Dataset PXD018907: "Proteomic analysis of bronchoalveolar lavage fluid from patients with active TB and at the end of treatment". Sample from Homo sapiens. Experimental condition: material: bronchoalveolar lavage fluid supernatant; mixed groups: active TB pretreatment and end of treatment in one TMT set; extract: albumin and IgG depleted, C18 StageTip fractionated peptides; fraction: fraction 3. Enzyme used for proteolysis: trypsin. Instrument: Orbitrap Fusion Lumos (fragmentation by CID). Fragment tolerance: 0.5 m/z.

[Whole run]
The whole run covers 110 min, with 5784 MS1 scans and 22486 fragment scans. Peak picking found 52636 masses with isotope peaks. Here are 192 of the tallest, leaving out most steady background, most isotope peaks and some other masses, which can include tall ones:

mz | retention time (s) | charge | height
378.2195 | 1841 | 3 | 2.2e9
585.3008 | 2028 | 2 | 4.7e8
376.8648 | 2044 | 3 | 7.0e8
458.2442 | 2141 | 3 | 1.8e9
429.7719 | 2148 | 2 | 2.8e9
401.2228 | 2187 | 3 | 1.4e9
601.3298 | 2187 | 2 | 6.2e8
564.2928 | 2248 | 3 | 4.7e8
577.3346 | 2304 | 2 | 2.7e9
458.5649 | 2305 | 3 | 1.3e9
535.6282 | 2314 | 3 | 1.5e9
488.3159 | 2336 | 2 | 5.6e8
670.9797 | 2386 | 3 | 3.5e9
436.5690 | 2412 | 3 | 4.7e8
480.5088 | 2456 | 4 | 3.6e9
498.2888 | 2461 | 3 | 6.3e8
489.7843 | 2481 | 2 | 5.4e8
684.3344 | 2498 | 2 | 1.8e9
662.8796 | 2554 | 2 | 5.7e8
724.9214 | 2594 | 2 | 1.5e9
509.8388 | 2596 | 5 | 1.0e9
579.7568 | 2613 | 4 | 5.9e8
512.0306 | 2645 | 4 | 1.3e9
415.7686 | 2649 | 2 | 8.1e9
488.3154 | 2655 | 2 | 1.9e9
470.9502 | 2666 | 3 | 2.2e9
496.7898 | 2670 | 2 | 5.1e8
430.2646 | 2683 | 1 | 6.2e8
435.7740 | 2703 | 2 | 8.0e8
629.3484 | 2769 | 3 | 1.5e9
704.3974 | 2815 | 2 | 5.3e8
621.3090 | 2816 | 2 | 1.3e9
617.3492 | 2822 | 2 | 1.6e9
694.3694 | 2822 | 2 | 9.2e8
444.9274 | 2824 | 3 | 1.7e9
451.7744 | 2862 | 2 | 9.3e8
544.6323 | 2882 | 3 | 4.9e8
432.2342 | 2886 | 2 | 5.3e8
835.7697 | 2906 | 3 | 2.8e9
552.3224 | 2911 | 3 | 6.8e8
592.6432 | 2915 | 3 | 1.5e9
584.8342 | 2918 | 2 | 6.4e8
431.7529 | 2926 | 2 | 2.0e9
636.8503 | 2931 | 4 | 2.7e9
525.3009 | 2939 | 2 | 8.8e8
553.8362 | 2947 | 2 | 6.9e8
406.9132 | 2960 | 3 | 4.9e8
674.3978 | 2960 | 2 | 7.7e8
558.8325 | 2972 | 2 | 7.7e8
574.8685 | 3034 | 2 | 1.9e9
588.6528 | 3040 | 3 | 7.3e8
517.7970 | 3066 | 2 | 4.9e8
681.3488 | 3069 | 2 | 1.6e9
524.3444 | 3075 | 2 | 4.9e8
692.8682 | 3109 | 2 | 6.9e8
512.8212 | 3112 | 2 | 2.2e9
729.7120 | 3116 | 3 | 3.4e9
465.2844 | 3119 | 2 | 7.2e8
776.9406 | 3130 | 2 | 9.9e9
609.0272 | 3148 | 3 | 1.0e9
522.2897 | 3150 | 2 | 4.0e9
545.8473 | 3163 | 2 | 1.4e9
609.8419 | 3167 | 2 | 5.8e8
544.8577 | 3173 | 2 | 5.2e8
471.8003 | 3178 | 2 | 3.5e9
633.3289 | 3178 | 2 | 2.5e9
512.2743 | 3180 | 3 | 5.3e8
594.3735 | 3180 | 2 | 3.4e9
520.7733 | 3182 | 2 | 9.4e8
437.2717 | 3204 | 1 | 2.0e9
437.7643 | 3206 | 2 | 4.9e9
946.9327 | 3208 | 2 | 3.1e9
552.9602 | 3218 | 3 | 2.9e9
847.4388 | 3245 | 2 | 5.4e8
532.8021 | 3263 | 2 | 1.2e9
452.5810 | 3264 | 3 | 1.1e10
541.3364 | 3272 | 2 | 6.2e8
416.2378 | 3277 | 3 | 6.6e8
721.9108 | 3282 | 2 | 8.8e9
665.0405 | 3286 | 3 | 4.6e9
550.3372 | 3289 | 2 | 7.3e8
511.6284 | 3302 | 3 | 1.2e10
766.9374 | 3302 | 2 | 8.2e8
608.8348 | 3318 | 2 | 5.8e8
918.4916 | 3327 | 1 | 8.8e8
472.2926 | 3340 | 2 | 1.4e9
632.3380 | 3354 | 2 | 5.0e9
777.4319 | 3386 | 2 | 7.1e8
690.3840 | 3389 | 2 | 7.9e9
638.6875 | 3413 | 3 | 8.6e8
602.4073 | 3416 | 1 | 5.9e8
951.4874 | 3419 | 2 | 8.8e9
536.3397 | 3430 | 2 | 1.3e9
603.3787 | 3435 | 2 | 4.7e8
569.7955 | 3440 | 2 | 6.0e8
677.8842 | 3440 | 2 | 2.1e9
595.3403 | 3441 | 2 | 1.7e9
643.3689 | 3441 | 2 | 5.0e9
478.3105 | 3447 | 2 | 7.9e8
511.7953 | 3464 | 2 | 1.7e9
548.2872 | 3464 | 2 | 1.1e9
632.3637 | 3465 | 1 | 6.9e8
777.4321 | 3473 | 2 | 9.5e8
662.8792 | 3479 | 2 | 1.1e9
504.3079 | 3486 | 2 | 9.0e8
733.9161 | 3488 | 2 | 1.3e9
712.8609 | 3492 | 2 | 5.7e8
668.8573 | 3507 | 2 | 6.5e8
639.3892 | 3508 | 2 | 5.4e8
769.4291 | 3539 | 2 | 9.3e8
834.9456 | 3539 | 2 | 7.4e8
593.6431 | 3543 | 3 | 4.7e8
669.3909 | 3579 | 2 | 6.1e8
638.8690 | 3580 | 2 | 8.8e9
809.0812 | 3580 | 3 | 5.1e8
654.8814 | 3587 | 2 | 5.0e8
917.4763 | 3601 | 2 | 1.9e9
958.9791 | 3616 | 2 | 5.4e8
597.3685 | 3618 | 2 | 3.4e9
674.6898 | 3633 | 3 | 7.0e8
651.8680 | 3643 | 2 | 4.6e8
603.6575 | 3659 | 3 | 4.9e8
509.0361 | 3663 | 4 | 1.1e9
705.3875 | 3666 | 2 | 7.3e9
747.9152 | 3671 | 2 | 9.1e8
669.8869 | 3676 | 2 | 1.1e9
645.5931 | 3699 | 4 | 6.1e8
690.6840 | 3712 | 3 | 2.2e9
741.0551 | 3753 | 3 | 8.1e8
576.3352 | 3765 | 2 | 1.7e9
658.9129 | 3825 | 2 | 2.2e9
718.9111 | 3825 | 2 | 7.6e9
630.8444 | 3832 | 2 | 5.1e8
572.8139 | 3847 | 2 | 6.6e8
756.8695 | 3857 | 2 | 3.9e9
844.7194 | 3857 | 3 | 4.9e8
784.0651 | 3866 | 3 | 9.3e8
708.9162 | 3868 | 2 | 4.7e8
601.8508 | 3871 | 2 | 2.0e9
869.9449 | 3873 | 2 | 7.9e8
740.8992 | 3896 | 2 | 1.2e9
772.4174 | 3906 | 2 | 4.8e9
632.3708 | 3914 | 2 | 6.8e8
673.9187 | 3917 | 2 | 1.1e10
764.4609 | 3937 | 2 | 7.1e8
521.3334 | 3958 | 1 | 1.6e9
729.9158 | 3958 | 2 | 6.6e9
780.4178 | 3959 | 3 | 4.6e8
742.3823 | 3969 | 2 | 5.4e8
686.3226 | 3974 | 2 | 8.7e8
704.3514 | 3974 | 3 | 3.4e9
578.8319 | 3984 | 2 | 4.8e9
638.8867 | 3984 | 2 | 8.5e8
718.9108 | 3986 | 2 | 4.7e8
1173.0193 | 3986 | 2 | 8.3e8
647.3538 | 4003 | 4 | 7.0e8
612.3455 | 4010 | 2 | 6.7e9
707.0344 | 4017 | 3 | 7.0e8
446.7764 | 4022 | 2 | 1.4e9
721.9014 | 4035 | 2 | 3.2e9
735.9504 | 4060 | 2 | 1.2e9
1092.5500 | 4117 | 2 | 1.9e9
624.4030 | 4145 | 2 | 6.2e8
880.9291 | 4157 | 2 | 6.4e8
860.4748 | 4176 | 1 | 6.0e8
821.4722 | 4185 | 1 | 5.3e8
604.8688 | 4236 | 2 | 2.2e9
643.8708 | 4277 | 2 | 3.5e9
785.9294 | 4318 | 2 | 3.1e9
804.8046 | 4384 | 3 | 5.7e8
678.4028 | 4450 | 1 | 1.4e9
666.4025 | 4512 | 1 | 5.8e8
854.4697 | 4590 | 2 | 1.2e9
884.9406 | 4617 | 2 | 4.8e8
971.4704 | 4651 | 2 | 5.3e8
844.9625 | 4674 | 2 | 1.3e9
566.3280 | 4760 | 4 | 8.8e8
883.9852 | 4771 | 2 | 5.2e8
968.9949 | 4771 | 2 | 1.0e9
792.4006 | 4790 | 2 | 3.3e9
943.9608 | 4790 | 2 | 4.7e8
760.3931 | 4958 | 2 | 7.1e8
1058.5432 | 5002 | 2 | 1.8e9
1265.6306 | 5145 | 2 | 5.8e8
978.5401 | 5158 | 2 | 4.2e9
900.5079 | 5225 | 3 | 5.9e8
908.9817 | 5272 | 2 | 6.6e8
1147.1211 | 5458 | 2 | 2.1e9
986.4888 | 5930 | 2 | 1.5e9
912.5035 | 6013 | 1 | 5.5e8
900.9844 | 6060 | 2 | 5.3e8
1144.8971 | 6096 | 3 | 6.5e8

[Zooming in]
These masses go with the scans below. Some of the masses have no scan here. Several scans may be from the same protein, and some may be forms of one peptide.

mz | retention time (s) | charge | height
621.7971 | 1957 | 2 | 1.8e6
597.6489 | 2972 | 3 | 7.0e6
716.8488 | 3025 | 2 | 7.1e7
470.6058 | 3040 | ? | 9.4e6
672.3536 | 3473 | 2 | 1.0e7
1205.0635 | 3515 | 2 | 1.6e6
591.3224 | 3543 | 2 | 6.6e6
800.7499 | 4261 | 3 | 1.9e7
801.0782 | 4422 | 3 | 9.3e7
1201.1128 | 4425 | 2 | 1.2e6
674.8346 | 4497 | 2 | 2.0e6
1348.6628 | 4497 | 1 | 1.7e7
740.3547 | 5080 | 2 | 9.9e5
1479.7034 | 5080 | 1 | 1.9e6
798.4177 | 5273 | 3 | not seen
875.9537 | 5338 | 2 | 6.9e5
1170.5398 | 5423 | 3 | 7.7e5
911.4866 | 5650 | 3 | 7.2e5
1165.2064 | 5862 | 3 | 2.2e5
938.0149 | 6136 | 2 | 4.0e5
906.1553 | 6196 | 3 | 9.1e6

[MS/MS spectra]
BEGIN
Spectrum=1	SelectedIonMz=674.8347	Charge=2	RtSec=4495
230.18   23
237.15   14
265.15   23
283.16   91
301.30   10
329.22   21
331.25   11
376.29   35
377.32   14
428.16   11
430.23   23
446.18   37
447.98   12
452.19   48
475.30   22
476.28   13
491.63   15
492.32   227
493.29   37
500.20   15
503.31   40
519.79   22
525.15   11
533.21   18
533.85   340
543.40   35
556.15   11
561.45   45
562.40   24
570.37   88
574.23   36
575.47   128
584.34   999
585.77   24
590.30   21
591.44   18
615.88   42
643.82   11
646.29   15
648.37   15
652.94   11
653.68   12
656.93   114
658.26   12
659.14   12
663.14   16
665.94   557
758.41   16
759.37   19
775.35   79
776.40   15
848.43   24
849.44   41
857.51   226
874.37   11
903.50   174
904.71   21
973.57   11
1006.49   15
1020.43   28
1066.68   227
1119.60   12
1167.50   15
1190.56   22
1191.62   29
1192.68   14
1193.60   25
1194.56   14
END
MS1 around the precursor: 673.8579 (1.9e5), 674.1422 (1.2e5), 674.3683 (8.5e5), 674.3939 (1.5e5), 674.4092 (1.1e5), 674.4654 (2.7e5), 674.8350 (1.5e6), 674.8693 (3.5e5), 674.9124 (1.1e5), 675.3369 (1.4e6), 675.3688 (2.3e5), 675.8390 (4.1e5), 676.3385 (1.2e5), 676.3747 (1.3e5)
Marked peaks:
y2 283.16
y3 446.18
y4 574.23
y7 857.51
y8 1020.43
b1 329.22
b2 492.32
b5 775.35
b6 903.50
b7 1066.68
y2-H2O 265.15
b2-NH3 475.30
a3 561.45
parent-H2O 2+ 665.94
b2 isotope 493.29
b5 isotope 776.40
Suggested sequence: [TMT6plex]-VYPGEQYTY
Match probability: 99%
From: Ceruloplasmin (CP, P00450)

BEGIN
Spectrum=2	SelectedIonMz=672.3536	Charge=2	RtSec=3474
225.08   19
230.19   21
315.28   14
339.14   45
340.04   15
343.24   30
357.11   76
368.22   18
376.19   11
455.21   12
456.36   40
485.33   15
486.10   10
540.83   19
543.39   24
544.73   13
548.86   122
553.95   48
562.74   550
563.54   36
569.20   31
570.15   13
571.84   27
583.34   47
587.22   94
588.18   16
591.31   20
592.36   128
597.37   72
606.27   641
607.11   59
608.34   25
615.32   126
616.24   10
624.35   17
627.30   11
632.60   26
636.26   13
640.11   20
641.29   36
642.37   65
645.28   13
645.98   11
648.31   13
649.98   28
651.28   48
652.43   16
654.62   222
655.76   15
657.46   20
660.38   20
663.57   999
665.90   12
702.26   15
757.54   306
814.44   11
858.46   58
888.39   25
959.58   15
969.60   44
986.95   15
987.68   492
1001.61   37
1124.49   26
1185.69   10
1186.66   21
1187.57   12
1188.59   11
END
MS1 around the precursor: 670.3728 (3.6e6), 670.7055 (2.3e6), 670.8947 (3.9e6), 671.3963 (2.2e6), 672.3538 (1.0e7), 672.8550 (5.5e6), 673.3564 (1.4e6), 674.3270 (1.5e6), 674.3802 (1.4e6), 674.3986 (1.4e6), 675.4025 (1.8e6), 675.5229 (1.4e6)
Marked peaks:
y3 357.11
y5 587.22
y8 888.39
y9 1001.61
b1 343.24
b2 456.36
b3 543.39
b4 642.37
b5 757.54
b6 858.46
b7 987.68
b8 1124.49
b8 2+ 562.74
b9 2+ 606.27
y3-H2O 339.14
y5-H2O 569.20
b7-H2O 969.60
parent-H2O 2+ 663.57
y5 isotope 588.18
Suggested sequence: [TMT6plex]-LISVDTEHSN
Match probability: 99%
From: Ceruloplasmin (CP, P00450)

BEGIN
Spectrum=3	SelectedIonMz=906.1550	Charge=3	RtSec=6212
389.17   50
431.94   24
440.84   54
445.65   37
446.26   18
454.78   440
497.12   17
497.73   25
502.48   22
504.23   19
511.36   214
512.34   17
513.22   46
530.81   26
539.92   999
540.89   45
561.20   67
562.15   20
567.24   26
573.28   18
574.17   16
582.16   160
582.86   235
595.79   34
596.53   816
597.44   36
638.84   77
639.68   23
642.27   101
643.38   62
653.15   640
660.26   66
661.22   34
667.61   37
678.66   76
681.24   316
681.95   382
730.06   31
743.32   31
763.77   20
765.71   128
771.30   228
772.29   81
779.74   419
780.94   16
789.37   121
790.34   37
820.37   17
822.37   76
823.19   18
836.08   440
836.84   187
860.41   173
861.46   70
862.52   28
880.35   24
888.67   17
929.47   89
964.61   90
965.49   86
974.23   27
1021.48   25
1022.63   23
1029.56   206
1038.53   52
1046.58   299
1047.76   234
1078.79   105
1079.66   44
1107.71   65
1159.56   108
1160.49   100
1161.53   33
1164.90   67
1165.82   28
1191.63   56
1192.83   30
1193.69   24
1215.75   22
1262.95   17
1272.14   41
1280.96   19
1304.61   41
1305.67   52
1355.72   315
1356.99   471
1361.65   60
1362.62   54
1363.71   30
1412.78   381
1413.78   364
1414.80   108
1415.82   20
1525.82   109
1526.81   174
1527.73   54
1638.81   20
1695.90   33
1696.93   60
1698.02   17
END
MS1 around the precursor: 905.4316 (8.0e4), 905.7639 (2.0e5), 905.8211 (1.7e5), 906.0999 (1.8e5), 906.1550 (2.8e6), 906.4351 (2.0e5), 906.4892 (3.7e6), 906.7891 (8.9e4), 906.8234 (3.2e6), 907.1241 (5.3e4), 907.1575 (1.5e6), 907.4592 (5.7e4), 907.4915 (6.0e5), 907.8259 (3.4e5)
Marked peaks:
y3 389.17
y4 504.23
y5 561.20
y6 660.26
y7 789.37
y8 860.41
y9 1046.58
y10 1159.56
y12 1355.72
y13 1412.78
y14 1525.82
y16 1695.90
b3 513.22
b4 642.27
b5 771.30
b6 2+ 454.78
b7 1021.48
b7 2+ 511.36
b8 2+ 539.92
b9 1191.63
b9 2+ 596.53
b10 1304.61
b10 2+ 653.15
b11 1361.65
b11 2+ 681.24
b13 2+ 779.74
b14 2+ 836.08
b15 2+ 929.47
b18 2+ 1078.79
a5 743.32
b16 2+ or y18-H2O 2+ 964.61
y5 isotope 562.15
y6 isotope 661.22
b5 isotope 772.29
y7 isotope 790.34
y8 isotope 861.46
y9 isotope 1047.76
y10 isotope 1160.49
b9 isotope 1192.83
b11 isotope 1362.62
y13 isotope 1413.78
Suggested sequence: [TMT6plex]-GPEEEHLGILGPVIWAEVGDTIR
Match probability: 99%
From: Ceruloplasmin (CP, P00450)

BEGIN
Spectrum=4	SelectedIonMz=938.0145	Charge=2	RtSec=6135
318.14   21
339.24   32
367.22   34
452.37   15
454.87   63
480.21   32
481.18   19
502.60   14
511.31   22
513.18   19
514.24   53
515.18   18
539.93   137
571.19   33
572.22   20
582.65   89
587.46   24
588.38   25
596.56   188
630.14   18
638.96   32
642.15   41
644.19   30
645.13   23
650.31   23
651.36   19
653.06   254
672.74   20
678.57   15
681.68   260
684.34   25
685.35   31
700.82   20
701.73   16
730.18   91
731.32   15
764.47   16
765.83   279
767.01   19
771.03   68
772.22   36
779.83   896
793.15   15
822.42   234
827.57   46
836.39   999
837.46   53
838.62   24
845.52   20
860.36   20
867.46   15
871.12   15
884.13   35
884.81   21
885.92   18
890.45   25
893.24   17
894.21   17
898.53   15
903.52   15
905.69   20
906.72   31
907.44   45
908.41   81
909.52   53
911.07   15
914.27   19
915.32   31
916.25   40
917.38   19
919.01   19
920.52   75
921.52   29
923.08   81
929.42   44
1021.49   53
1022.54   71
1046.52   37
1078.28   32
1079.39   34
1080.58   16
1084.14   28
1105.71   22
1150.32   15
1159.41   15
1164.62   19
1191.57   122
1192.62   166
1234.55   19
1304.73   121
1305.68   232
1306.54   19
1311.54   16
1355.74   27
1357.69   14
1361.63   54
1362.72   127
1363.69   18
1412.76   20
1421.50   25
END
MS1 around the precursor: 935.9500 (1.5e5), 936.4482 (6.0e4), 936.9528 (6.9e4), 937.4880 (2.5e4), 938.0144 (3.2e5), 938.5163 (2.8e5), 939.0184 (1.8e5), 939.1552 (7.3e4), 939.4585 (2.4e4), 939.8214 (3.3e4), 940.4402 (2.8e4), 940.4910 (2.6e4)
Relative to scan 3, the neutral mass is about 841.43 Da lighter. Shared peaks include that scan's b8 2+, b9, b9 2+, b10, b10 2+, b11, b13 2+ and b14 2+. Moved by the same mass: scan 3's y10 to 318.14 (y2 here), y12 to 514.24 (y4 here), y13 to 571.19 (y5 here), y14 to 684.34 (y6 here).
Marked peaks:
y2 318.14
y4 514.24
y5 571.19
y6 684.34
y12 1362.72
b4 642.15
b6 908.41
b7 1021.49
b8 2+ 539.93
b9 1191.57
b9 2+ 596.56
b10 1304.73
b10 2+ 653.06
b11 1361.63
b12 2+ 730.18
b13 2+ 779.83
b14 2+ 836.39
b2-NH3 367.22
b6-H2O 890.45
y12 2+ or b11 2+ 681.68
y4 isotope 515.18
b6 isotope 909.52
y12 isotope 1363.69
Suggested sequence: [TMT6plex]-GPEEEHLGILGPVIW
Match probability: 99%
From: Ceruloplasmin (CP, P00450)

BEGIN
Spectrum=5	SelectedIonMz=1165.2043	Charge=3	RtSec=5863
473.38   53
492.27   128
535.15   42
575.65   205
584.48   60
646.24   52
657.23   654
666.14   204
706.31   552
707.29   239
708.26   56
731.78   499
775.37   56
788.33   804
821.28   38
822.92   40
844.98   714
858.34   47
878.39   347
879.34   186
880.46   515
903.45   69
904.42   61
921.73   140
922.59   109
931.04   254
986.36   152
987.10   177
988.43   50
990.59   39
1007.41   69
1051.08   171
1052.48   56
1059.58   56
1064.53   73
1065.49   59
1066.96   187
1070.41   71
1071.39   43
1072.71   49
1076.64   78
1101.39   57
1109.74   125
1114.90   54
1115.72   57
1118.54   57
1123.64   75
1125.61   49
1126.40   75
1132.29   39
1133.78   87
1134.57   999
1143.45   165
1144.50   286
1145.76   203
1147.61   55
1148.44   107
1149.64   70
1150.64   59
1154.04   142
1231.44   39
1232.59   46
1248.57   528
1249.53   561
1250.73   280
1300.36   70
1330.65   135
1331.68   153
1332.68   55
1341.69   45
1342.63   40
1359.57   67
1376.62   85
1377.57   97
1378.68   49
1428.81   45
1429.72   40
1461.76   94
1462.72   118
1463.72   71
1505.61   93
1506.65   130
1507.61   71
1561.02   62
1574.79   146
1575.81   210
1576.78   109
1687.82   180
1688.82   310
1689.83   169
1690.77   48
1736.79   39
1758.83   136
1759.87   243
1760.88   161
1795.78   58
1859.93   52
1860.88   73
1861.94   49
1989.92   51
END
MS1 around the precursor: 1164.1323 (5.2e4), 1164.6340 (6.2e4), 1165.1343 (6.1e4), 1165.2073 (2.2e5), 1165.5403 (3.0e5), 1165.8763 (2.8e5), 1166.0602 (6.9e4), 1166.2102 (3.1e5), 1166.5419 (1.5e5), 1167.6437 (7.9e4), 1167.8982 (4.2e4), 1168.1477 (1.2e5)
Compared with scan 1, the neutral mass is about 2144.94 Da heavier. Shared peaks include scan 1's b2, b5 and b6.
Marked peaks:
y4 535.15
y6 706.31
y7 821.28
y8 878.39
y9 1007.41
y10 1064.53
y12 1248.57
y13 1376.62
y14 1505.61
b2 492.27
b5 775.37
b6 903.45
b9 1330.65
b10 1461.76
b11 1574.79
b12 1687.82
b13 1758.83
b14 1859.93
b16 2+ 1059.58
b17 2+ 1123.64
y11-H2O 1143.45
y11-NH3 1144.50
y13-NH3 1359.57
b14-H2O 2+ 921.73
y6 isotope 707.29
y8 isotope 879.34
y10 isotope 1065.49
b14 isotope 1860.88
Suggested sequence: [TMT6plex]-VYPGEQYTYMLLATEEQSPGEGDGNC[Carbamidomethyl]VTR
Match probability: 99%
From: Ceruloplasmin (CP, P00450)

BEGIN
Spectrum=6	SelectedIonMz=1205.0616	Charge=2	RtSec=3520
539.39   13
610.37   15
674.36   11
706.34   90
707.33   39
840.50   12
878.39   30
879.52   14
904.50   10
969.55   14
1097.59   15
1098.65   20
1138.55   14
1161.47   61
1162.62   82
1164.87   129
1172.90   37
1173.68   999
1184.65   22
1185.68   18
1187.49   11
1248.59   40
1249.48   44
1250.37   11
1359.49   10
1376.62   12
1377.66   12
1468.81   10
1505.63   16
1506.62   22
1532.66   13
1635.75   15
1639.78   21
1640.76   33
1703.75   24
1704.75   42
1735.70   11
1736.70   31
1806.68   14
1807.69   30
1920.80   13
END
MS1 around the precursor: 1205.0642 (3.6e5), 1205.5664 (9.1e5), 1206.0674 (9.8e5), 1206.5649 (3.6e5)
Compared with scan 5, the neutral mass is about 1084.48 Da lighter. Recurring here: that scan's y6 and y8. Moved by the same mass: scan 5's b13 to 674.36 (b4 here).
Marked peaks:
y6 706.34
y8 878.39
y11 1161.47
b4 674.36
b6 904.50
b14 1703.75
y6 isotope 707.33
y8 isotope 879.52
Suggested sequence: [TMT6plex]-M[Oxidation]LLATEEQSPGEGDGNC[Carbamidomethyl]VTR
Match probability: 90%
From: Ceruloplasmin (CP, P00450)

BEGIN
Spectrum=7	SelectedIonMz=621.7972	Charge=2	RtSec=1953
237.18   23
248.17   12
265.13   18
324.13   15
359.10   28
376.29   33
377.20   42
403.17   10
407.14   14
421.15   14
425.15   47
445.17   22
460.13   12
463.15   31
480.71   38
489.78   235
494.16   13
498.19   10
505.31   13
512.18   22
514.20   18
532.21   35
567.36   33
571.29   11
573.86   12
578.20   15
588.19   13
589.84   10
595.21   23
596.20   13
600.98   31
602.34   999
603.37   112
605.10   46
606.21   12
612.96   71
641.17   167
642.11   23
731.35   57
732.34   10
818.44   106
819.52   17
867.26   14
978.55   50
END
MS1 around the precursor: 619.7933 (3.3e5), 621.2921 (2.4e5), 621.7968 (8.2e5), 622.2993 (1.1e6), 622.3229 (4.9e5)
Marked peaks:
y1 376.29
y2 505.31
y3 602.34
y4 731.35
y5 818.44
y6 978.55
y6 2+ 489.78
b3 425.15
b4 512.18
b5 641.17
y6-H2O 2+ 480.71
a2 237.18
parent-H2O 2+ 612.96
y3 isotope 603.37
b5 isotope 642.11
y4 isotope 732.34
y5 isotope 819.52
Suggested sequence: TYC[Carbamidomethyl]SEPEK[TMT6plex]
Match probability: 99%
From: Ceruloplasmin (CP, P00450)

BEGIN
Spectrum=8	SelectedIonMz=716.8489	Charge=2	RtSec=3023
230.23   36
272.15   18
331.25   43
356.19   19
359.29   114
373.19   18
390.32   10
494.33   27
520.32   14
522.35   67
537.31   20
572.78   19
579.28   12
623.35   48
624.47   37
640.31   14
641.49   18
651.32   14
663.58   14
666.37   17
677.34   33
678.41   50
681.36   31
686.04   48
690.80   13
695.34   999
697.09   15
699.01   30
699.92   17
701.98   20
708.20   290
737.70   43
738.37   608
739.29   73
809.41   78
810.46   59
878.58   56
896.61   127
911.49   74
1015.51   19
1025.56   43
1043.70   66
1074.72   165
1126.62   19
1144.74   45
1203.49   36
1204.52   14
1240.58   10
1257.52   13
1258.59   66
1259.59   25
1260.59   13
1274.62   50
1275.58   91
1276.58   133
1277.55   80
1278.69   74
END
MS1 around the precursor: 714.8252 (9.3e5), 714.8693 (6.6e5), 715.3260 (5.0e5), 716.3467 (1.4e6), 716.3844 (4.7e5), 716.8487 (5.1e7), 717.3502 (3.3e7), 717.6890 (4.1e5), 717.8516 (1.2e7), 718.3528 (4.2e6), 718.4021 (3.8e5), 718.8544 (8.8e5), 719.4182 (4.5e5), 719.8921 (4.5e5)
Marked peaks:
y6 695.34
y8 911.49
y9 1074.72
b1 359.29
b2 522.35
b3 623.35
b4 738.37
b5 809.41
b6 896.61
b7 1043.70
b8 1144.74
b9 1258.59
y6-H2O 677.34
y6-NH3 678.41
b6-H2O 878.58
b7-H2O 1025.56
a1 331.25
a2 494.33
parent-H2O 2+ 708.20
b4 isotope 739.29
b9 isotope 1259.59
Suggested sequence: [TMT6plex]-EYTDASFTNR
Match probability: 99%
From: Ceruloplasmin (CP, P00450)

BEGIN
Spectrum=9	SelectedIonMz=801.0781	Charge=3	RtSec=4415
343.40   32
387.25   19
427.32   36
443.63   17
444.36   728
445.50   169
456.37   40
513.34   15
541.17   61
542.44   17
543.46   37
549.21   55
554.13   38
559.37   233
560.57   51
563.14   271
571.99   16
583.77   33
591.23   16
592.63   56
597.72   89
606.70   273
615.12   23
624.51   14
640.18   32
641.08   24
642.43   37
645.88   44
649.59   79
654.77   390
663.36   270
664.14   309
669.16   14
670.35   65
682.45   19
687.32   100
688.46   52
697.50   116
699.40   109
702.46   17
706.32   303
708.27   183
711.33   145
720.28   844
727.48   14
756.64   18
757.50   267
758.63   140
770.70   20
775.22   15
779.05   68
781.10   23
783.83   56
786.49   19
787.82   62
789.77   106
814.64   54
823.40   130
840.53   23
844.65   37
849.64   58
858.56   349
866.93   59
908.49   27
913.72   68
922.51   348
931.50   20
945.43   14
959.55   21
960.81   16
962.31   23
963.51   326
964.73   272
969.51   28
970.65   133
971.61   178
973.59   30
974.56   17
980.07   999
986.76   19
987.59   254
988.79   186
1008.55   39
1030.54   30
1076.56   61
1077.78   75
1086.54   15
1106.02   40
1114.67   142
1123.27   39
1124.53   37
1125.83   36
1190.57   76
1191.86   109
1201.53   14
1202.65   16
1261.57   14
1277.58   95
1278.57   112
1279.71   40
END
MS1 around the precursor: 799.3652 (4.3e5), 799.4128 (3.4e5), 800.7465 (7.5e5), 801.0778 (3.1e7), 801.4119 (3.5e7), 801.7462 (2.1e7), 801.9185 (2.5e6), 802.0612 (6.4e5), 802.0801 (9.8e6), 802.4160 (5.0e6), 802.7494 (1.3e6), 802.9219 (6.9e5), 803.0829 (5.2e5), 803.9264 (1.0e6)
Relative to scan 2, this peptide measures about 1057.52 Da heavier. Recurring here: that scan's b2, b3, b4, b5, b6, b7, b8 2+ and b9 2+.
Marked peaks:
y4 444.36
y5 559.37
y6 687.32
y8 963.51
y9 1076.56
y10 1190.57
y11 1277.58
y12 2+ 708.27
y17 2+ 973.59
b1 343.40
b2 456.37
b3 543.46
b4 642.43
b5 757.50
b6 858.56
b7 987.59
b8 2+ 563.14
b9 2+ 606.70
b10 2+ 663.36
b11 2+ 720.28
y6-NH3 670.35
b6-H2O 840.53
b15-H2O 2+ 970.65
y4 isotope 445.50
y6 isotope 688.46
b5 isotope 758.63
Suggested sequence: [TMT6plex]-LISVDTEHSNIYLQN[Deamidated]GPDR
Match probability: 98%
From: Ceruloplasmin (CP, P00450)

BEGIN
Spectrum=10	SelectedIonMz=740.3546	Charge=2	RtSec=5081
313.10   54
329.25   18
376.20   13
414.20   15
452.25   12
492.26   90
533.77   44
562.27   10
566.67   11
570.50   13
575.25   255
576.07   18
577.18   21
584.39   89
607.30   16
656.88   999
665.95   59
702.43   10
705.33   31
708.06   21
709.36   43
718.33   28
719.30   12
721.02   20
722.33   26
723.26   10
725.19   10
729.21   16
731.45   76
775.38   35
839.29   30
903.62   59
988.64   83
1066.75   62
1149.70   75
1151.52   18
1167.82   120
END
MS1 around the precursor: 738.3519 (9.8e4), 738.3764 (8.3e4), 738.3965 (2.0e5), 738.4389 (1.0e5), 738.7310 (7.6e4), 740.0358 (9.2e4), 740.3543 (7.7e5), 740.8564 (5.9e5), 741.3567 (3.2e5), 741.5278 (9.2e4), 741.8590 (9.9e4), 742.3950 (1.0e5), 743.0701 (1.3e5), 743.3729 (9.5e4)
Relative to scan 1, this peptide measures about 131.04 Da heavier. The peaks in common include scan 1's b2, b5, b6 and b7. Shifted by that mass: scan 1's y2 to 414.20 (y3 here), y3 to 577.18 (y4 here), y4 to 705.33 (y5 here), y7 to 988.64 (y8 here).
Marked peaks:
y2 313.10
y3 414.20
y4 577.18
y5 705.33
y8 988.64
b2 492.26
b5 775.38
b6 903.62
b7 1066.75
b8 1167.82
b8-H2O 1149.70
parent-H2O 2+ 731.45
Suggested sequence: [TMT6plex]-VYPGEQYTYM
Match probability: 99%
From: Ceruloplasmin (CP, P00450)

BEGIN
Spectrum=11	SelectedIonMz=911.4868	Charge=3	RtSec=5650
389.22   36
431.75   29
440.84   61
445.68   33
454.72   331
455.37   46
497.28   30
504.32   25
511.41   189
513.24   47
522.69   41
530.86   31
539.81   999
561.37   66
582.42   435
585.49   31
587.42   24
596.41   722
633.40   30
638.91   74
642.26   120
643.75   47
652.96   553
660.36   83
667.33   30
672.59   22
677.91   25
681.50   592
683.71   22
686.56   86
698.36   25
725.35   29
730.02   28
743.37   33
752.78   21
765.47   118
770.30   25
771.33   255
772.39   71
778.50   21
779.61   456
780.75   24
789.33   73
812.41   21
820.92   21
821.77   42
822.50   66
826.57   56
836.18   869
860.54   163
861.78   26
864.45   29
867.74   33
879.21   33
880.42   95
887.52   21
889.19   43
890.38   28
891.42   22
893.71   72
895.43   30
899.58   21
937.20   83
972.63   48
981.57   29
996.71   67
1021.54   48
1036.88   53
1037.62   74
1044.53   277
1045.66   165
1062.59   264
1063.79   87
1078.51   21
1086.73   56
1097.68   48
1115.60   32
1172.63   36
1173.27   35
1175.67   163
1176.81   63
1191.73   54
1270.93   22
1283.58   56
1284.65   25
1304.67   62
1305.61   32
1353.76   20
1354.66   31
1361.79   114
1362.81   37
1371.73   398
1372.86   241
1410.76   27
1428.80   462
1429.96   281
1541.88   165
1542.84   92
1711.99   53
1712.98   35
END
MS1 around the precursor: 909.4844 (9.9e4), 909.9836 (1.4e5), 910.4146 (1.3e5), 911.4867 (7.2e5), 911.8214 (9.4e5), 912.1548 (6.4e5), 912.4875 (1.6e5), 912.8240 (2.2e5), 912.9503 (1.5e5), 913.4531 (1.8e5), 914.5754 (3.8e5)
Relative to scan 3, this peptide measures about 16.00 Da heavier. Recurring here: that scan's b11 2+, b13 2+, b14 2+, y3, y4, y5, y6 and y8. Moved by the same mass, divided by the ion's charge: scan 3's b15 2+ to 937.20, b18 2+ to 1086.73, y9 to 1062.59, y10 to 1175.67, y12 to 1371.73.
Marked peaks:
y3 389.22
y4 504.32
y5 561.37
y6 660.36
y8 860.54
y9 1062.59
y10 1175.67
y12 1371.73
y12 2+ 686.56
y13 1428.80
y14 1541.88
y16 1711.99
y18 2+ 981.57
b3 513.24
b6 2+ 454.72
b7 1021.54
b7 2+ 511.41
b8 1078.51
b8 2+ 539.81
b9 1191.73
b9 2+ 596.41
b10 1304.67
b10 2+ 652.96
b11 1361.79
b11 2+ 681.50
b12 2+ 730.02
b13 2+ 779.61
b14 2+ 836.18
b15 2+ 937.20
b18 2+ 1086.73
b20 2+ 1172.63
y9-H2O 1044.53
y12-H2O 1353.76
y13-H2O 1410.76
a6 880.42
b4 or y6-H2O 642.26
b5 or y14 2+ 771.33
y9-H2O isotope 1045.66
y9 isotope 1063.79
y10 isotope 1176.81
b10 isotope 1305.61
b11 isotope 1362.81
y12 isotope 1372.86
y13 isotope 1429.96
y14 isotope 1542.84
y16 isotope 1712.98
Suggested sequence: [TMT6plex]-GPEEEHLGILGPVIW[Oxidation]AEVGDTIR
Match probability: 90%
From: Ceruloplasmin (CP, P00450)

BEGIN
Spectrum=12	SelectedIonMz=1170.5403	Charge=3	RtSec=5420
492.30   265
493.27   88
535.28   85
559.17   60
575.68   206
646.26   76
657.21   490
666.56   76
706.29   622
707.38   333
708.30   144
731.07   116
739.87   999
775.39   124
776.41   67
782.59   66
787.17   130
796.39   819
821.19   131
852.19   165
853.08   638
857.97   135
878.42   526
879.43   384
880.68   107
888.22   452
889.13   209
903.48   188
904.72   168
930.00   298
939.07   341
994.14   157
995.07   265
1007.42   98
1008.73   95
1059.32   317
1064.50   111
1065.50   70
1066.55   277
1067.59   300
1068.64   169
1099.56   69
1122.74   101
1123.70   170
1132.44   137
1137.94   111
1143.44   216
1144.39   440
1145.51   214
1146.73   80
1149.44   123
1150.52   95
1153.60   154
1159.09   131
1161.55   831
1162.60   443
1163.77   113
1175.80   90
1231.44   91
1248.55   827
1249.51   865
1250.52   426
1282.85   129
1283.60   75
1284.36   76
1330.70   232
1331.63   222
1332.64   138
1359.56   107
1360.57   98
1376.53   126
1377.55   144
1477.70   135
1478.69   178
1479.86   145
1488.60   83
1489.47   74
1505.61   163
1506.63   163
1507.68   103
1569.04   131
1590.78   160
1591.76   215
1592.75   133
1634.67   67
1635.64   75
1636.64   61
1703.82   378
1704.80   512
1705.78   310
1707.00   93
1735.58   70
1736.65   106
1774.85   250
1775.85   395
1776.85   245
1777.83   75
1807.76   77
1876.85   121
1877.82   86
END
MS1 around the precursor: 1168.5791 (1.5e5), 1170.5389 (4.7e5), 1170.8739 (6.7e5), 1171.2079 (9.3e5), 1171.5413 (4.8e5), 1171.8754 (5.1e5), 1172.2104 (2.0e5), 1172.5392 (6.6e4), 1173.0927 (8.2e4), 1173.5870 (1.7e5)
Against scan 5, the neutral mass is about 16.01 Da heavier. Recurring here: that scan's y4, y6, y8, y9, y10, y12, y13 and y14. Shifted by that mass, divided by the ion's charge: that scan's b10 to 1477.70, b11 to 1590.78, b12 to 1703.82, b13 to 1774.85, b16 2+ to 1067.59.
Marked peaks:
y4 535.28
y6 706.29
y8 878.42
y9 1007.42
y10 1064.50
y11 1161.55
y12 1248.55
y13 1376.53
y14 1505.61
y15 1634.67
y16 1735.58
b2 492.30
b4 646.26
b5 775.39
b6 903.48
b7 1066.55
b9 1330.70
b10 1477.70
b11 1590.78
b12 1703.82
b13 1774.85
b16 2+ 1067.59
b15-H2O 2+ 994.14
b17-H2O 2+ 1122.74
y14-NH3 or b25 2+ 1488.60
b2 isotope 493.27
y6 isotope 707.38
b5 isotope 776.41
y10 isotope 1065.50
y11 isotope 1162.60
b9 isotope 1331.63
y14 isotope 1506.63
y15 isotope 1635.64
Suggested sequence: [TMT6plex]-VYPGEQYTYM[Oxidation]LLATEEQSPGEGDGNC[Carbamidomethyl]VTR
Match probability: 99%
From: Ceruloplasmin (CP, P00450)

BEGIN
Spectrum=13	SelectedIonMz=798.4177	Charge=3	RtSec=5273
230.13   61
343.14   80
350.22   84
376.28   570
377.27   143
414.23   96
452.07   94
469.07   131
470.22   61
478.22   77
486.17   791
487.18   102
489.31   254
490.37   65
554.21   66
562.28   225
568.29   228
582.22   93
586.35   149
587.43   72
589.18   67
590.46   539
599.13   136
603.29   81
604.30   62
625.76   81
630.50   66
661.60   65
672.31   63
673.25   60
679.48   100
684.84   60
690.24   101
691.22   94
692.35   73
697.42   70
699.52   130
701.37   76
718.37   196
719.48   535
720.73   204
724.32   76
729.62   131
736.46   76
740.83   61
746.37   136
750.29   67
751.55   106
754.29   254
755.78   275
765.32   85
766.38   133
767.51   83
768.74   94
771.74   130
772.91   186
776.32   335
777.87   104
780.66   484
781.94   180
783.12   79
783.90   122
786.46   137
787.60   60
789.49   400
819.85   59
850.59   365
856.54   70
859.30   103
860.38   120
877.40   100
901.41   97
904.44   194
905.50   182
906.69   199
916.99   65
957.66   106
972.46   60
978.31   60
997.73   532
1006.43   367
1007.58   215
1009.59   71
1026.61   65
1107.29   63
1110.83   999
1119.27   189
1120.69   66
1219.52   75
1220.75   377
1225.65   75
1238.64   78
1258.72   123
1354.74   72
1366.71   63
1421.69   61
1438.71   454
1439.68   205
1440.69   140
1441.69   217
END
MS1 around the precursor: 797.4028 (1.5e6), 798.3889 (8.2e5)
Marked peaks:
y1 376.28
y3 562.28
y4 699.52
y4 2+ 350.22
y6 901.41
y7 972.46
y8 2+ 568.29
y9 2+ 625.76
y12 2+ 819.85
y15 2+ 997.73
b1 343.14
b6 856.54
b7 957.66
b9 1258.72
b10 1421.69
b16 2+ 1009.59
y1 isotope 377.27
Suggested sequence: [TMT6plex]-IGIIETTWDYASDHGEK[TMT6plex]
Match probability: 90%
From: Ceruloplasmin (CP, P00450)

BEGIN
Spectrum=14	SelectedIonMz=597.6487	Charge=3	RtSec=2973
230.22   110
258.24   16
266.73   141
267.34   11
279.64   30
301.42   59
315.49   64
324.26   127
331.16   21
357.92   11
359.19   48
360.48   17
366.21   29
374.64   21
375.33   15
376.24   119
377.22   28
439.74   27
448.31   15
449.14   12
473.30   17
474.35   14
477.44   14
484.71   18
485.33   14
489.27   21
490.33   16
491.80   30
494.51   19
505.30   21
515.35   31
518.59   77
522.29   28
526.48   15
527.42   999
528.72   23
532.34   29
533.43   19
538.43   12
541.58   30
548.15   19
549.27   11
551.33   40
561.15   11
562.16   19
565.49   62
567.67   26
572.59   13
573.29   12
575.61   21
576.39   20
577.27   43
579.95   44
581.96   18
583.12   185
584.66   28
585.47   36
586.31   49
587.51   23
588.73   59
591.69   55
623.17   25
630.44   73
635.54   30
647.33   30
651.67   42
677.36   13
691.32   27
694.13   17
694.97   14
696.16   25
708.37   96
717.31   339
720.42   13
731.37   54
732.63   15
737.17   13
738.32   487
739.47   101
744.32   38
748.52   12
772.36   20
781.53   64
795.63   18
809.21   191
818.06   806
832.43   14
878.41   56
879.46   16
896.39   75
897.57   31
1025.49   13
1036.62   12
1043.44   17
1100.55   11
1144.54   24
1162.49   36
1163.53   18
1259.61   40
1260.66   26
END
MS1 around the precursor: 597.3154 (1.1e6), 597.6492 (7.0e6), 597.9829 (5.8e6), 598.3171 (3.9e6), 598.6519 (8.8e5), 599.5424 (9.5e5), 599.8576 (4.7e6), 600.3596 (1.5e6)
Against scan 8, the neutral mass is about 358.24 Da heavier. Recurring here: scan 8's b2, b4, b5, b6 and b8.
Marked peaks:
y1 376.24
y2 532.34
y2 2+ 266.73
y3 647.33
y3 2+ 324.26
y6 2+ 491.80
y7 2+ 527.42
y9 2+ 635.54
y10 2+ 717.31
b2 522.29
b4 738.32
b5 809.21
b6 896.39
b8 1144.54
b9 1259.61
y2-NH3 515.35
y4-NH3 731.37
a1 331.16
y1 isotope 377.22
b4 isotope 739.47
b6 isotope 897.57
b9 isotope 1260.66
Suggested sequence: [TMT6plex]-EYTDASFTN[Deamidated]RK[TMT6plex]
Match probability: 99%
From: Ceruloplasmin (CP, P00450)

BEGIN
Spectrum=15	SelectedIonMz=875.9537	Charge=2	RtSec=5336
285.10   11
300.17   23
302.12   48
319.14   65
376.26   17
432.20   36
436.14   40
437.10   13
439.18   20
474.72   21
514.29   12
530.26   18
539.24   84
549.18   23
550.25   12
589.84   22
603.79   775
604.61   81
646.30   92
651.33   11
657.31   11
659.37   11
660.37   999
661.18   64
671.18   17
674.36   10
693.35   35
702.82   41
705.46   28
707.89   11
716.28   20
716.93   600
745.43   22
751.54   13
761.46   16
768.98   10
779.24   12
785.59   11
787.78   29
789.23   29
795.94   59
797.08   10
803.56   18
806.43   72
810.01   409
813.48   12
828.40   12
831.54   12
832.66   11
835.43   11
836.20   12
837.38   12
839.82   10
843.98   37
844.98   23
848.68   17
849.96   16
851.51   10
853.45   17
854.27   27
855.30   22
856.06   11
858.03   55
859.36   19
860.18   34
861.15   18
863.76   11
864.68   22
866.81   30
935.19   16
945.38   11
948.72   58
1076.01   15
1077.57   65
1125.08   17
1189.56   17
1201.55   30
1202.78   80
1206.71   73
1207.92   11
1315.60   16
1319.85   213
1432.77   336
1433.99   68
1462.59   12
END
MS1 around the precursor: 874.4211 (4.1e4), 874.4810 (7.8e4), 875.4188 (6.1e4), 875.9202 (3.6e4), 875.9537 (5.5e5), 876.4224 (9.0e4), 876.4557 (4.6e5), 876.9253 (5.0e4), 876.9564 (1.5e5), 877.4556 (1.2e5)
Marked peaks:
y2 319.14
y3 432.20
b3 693.35
b4 806.43
b6 2+ 474.72
b7 1077.57
b7 2+ 539.24
b8 1206.71
b8 2+ 603.79
b9 1319.85
b9 2+ 660.37
b10 1432.77
b10 2+ 716.93
b11 2+ 810.01
y2-NH3 302.12
Suggested sequence: [TMT6plex]-HYYIAAEEIIWN
Match probability: 99%
From: Ceruloplasmin (CP, P00450)

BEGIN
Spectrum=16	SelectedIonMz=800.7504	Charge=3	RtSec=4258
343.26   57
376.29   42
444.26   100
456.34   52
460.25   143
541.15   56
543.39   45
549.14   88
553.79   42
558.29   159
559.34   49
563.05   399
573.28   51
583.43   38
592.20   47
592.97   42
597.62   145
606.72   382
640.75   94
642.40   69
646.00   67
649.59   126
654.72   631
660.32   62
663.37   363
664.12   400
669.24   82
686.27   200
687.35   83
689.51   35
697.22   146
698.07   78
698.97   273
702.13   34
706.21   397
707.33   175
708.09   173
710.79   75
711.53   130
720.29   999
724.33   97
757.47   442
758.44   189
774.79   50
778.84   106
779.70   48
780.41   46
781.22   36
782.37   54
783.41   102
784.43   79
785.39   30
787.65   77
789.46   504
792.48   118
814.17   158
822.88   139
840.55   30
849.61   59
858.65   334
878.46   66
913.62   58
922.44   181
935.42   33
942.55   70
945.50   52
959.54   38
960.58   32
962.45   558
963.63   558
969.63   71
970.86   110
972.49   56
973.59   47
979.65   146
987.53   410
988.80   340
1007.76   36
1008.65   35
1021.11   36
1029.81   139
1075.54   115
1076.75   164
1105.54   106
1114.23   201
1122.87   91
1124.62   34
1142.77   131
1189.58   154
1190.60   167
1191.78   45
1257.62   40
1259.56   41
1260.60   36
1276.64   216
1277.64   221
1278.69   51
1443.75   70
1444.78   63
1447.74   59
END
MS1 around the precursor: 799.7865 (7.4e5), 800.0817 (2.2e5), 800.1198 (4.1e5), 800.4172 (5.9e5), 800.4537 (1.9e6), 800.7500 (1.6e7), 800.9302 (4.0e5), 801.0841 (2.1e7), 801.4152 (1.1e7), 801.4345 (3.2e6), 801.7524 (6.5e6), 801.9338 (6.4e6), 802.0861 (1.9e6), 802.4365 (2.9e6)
Relative to scan 9, this peptide measures about 0.98 Da lighter. Recurring here: scan 9's b4, b5, b7, b8 2+, b9 2+, b10 2+, b11 2+ and y4.
Marked peaks:
y4 444.26
y5 558.29
y6 686.27
y8 962.45
y9 1075.54
y10 1189.58
y11 1276.64
y14 2+ 822.88
y18 2+ 1029.81
b1 343.26
b2 456.34
b3 543.39
b4 642.40
b5 757.47
b7 987.53
b8 1124.62
b8 2+ 563.05
b9 2+ 606.72
b10 2+ 663.37
b11 2+ 720.29
b14 2+ 922.44
b16 2+ 1007.76
y6-NH3 669.24
y7-NH3 782.37
y11-NH3 1259.56
b6-H2O 840.55
b7-H2O 969.63
b12-H2O 2+ 792.48
a7 959.54
y5 isotope 559.34
y6 isotope 687.35
b5 isotope 758.44
y11-NH3 isotope 1260.60
Suggested sequence: [TMT6plex]-LISVDTEHSNIYLQNGPDR
Match probability: 99%
From: Ceruloplasmin (CP, P00450)

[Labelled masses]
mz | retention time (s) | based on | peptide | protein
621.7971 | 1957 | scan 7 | TYC[Carbamidomethyl]SEPEK[TMT6plex] | CP
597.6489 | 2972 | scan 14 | [TMT6plex]-EYTDASFTN[Deamidated]RK[TMT6plex] | CP
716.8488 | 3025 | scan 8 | [TMT6plex]-EYTDASFTNR | CP
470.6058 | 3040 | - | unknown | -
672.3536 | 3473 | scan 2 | [TMT6plex]-LISVDTEHSN | CP
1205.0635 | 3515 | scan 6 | [TMT6plex]-M[Oxidation]LLATEEQSPGEGDGNC[Carbamidomethyl]VTR | CP
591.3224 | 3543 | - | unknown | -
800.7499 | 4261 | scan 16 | [TMT6plex]-LISVDTEHSNIYLQNGPDR | CP
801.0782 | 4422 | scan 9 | [TMT6plex]-LISVDTEHSNIYLQN[Deamidated]GPDR | CP
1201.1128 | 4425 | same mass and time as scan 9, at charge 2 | [TMT6plex]-LISVDTEHSNIYLQN[Deamidated]GPDR | CP
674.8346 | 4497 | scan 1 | [TMT6plex]-VYPGEQYTY | CP
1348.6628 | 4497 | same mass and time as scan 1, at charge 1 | [TMT6plex]-VYPGEQYTY | CP
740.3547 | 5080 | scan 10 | [TMT6plex]-VYPGEQYTYM | CP
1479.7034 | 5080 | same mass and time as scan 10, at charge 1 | [TMT6plex]-VYPGEQYTYM | CP
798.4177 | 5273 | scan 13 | [TMT6plex]-IGIIETTWDYASDHGEK[TMT6plex] | CP
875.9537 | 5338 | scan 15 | [TMT6plex]-HYYIAAEEIIWN | CP
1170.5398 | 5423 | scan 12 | [TMT6plex]-VYPGEQYTYM[Oxidation]LLATEEQSPGEGDGNC[Carbamidomethyl]VTR | CP
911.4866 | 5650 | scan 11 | [TMT6plex]-GPEEEHLGILGPVIW[Oxidation]AEVGDTIR | CP
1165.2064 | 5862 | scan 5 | [TMT6plex]-VYPGEQYTYMLLATEEQSPGEGDGNC[Carbamidomethyl]VTR | CP
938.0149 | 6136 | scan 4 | [TMT6plex]-GPEEEHLGILGPVIW | CP
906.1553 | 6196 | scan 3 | [TMT6plex]-GPEEEHLGILGPVIWAEVGDTIR | CP

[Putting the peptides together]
- Scans 1, 2, 3, 4, 5, 6, 7, 8, 9, 10, 11, 12, 13, 14, 15 and 16: 13 peptides of Ceruloplasmin (CP, P00450). These scans cover residues 26-42, 44-62, 149-177, 238-245, 373-384, 427-437 and 440-462 of its 1065 residues.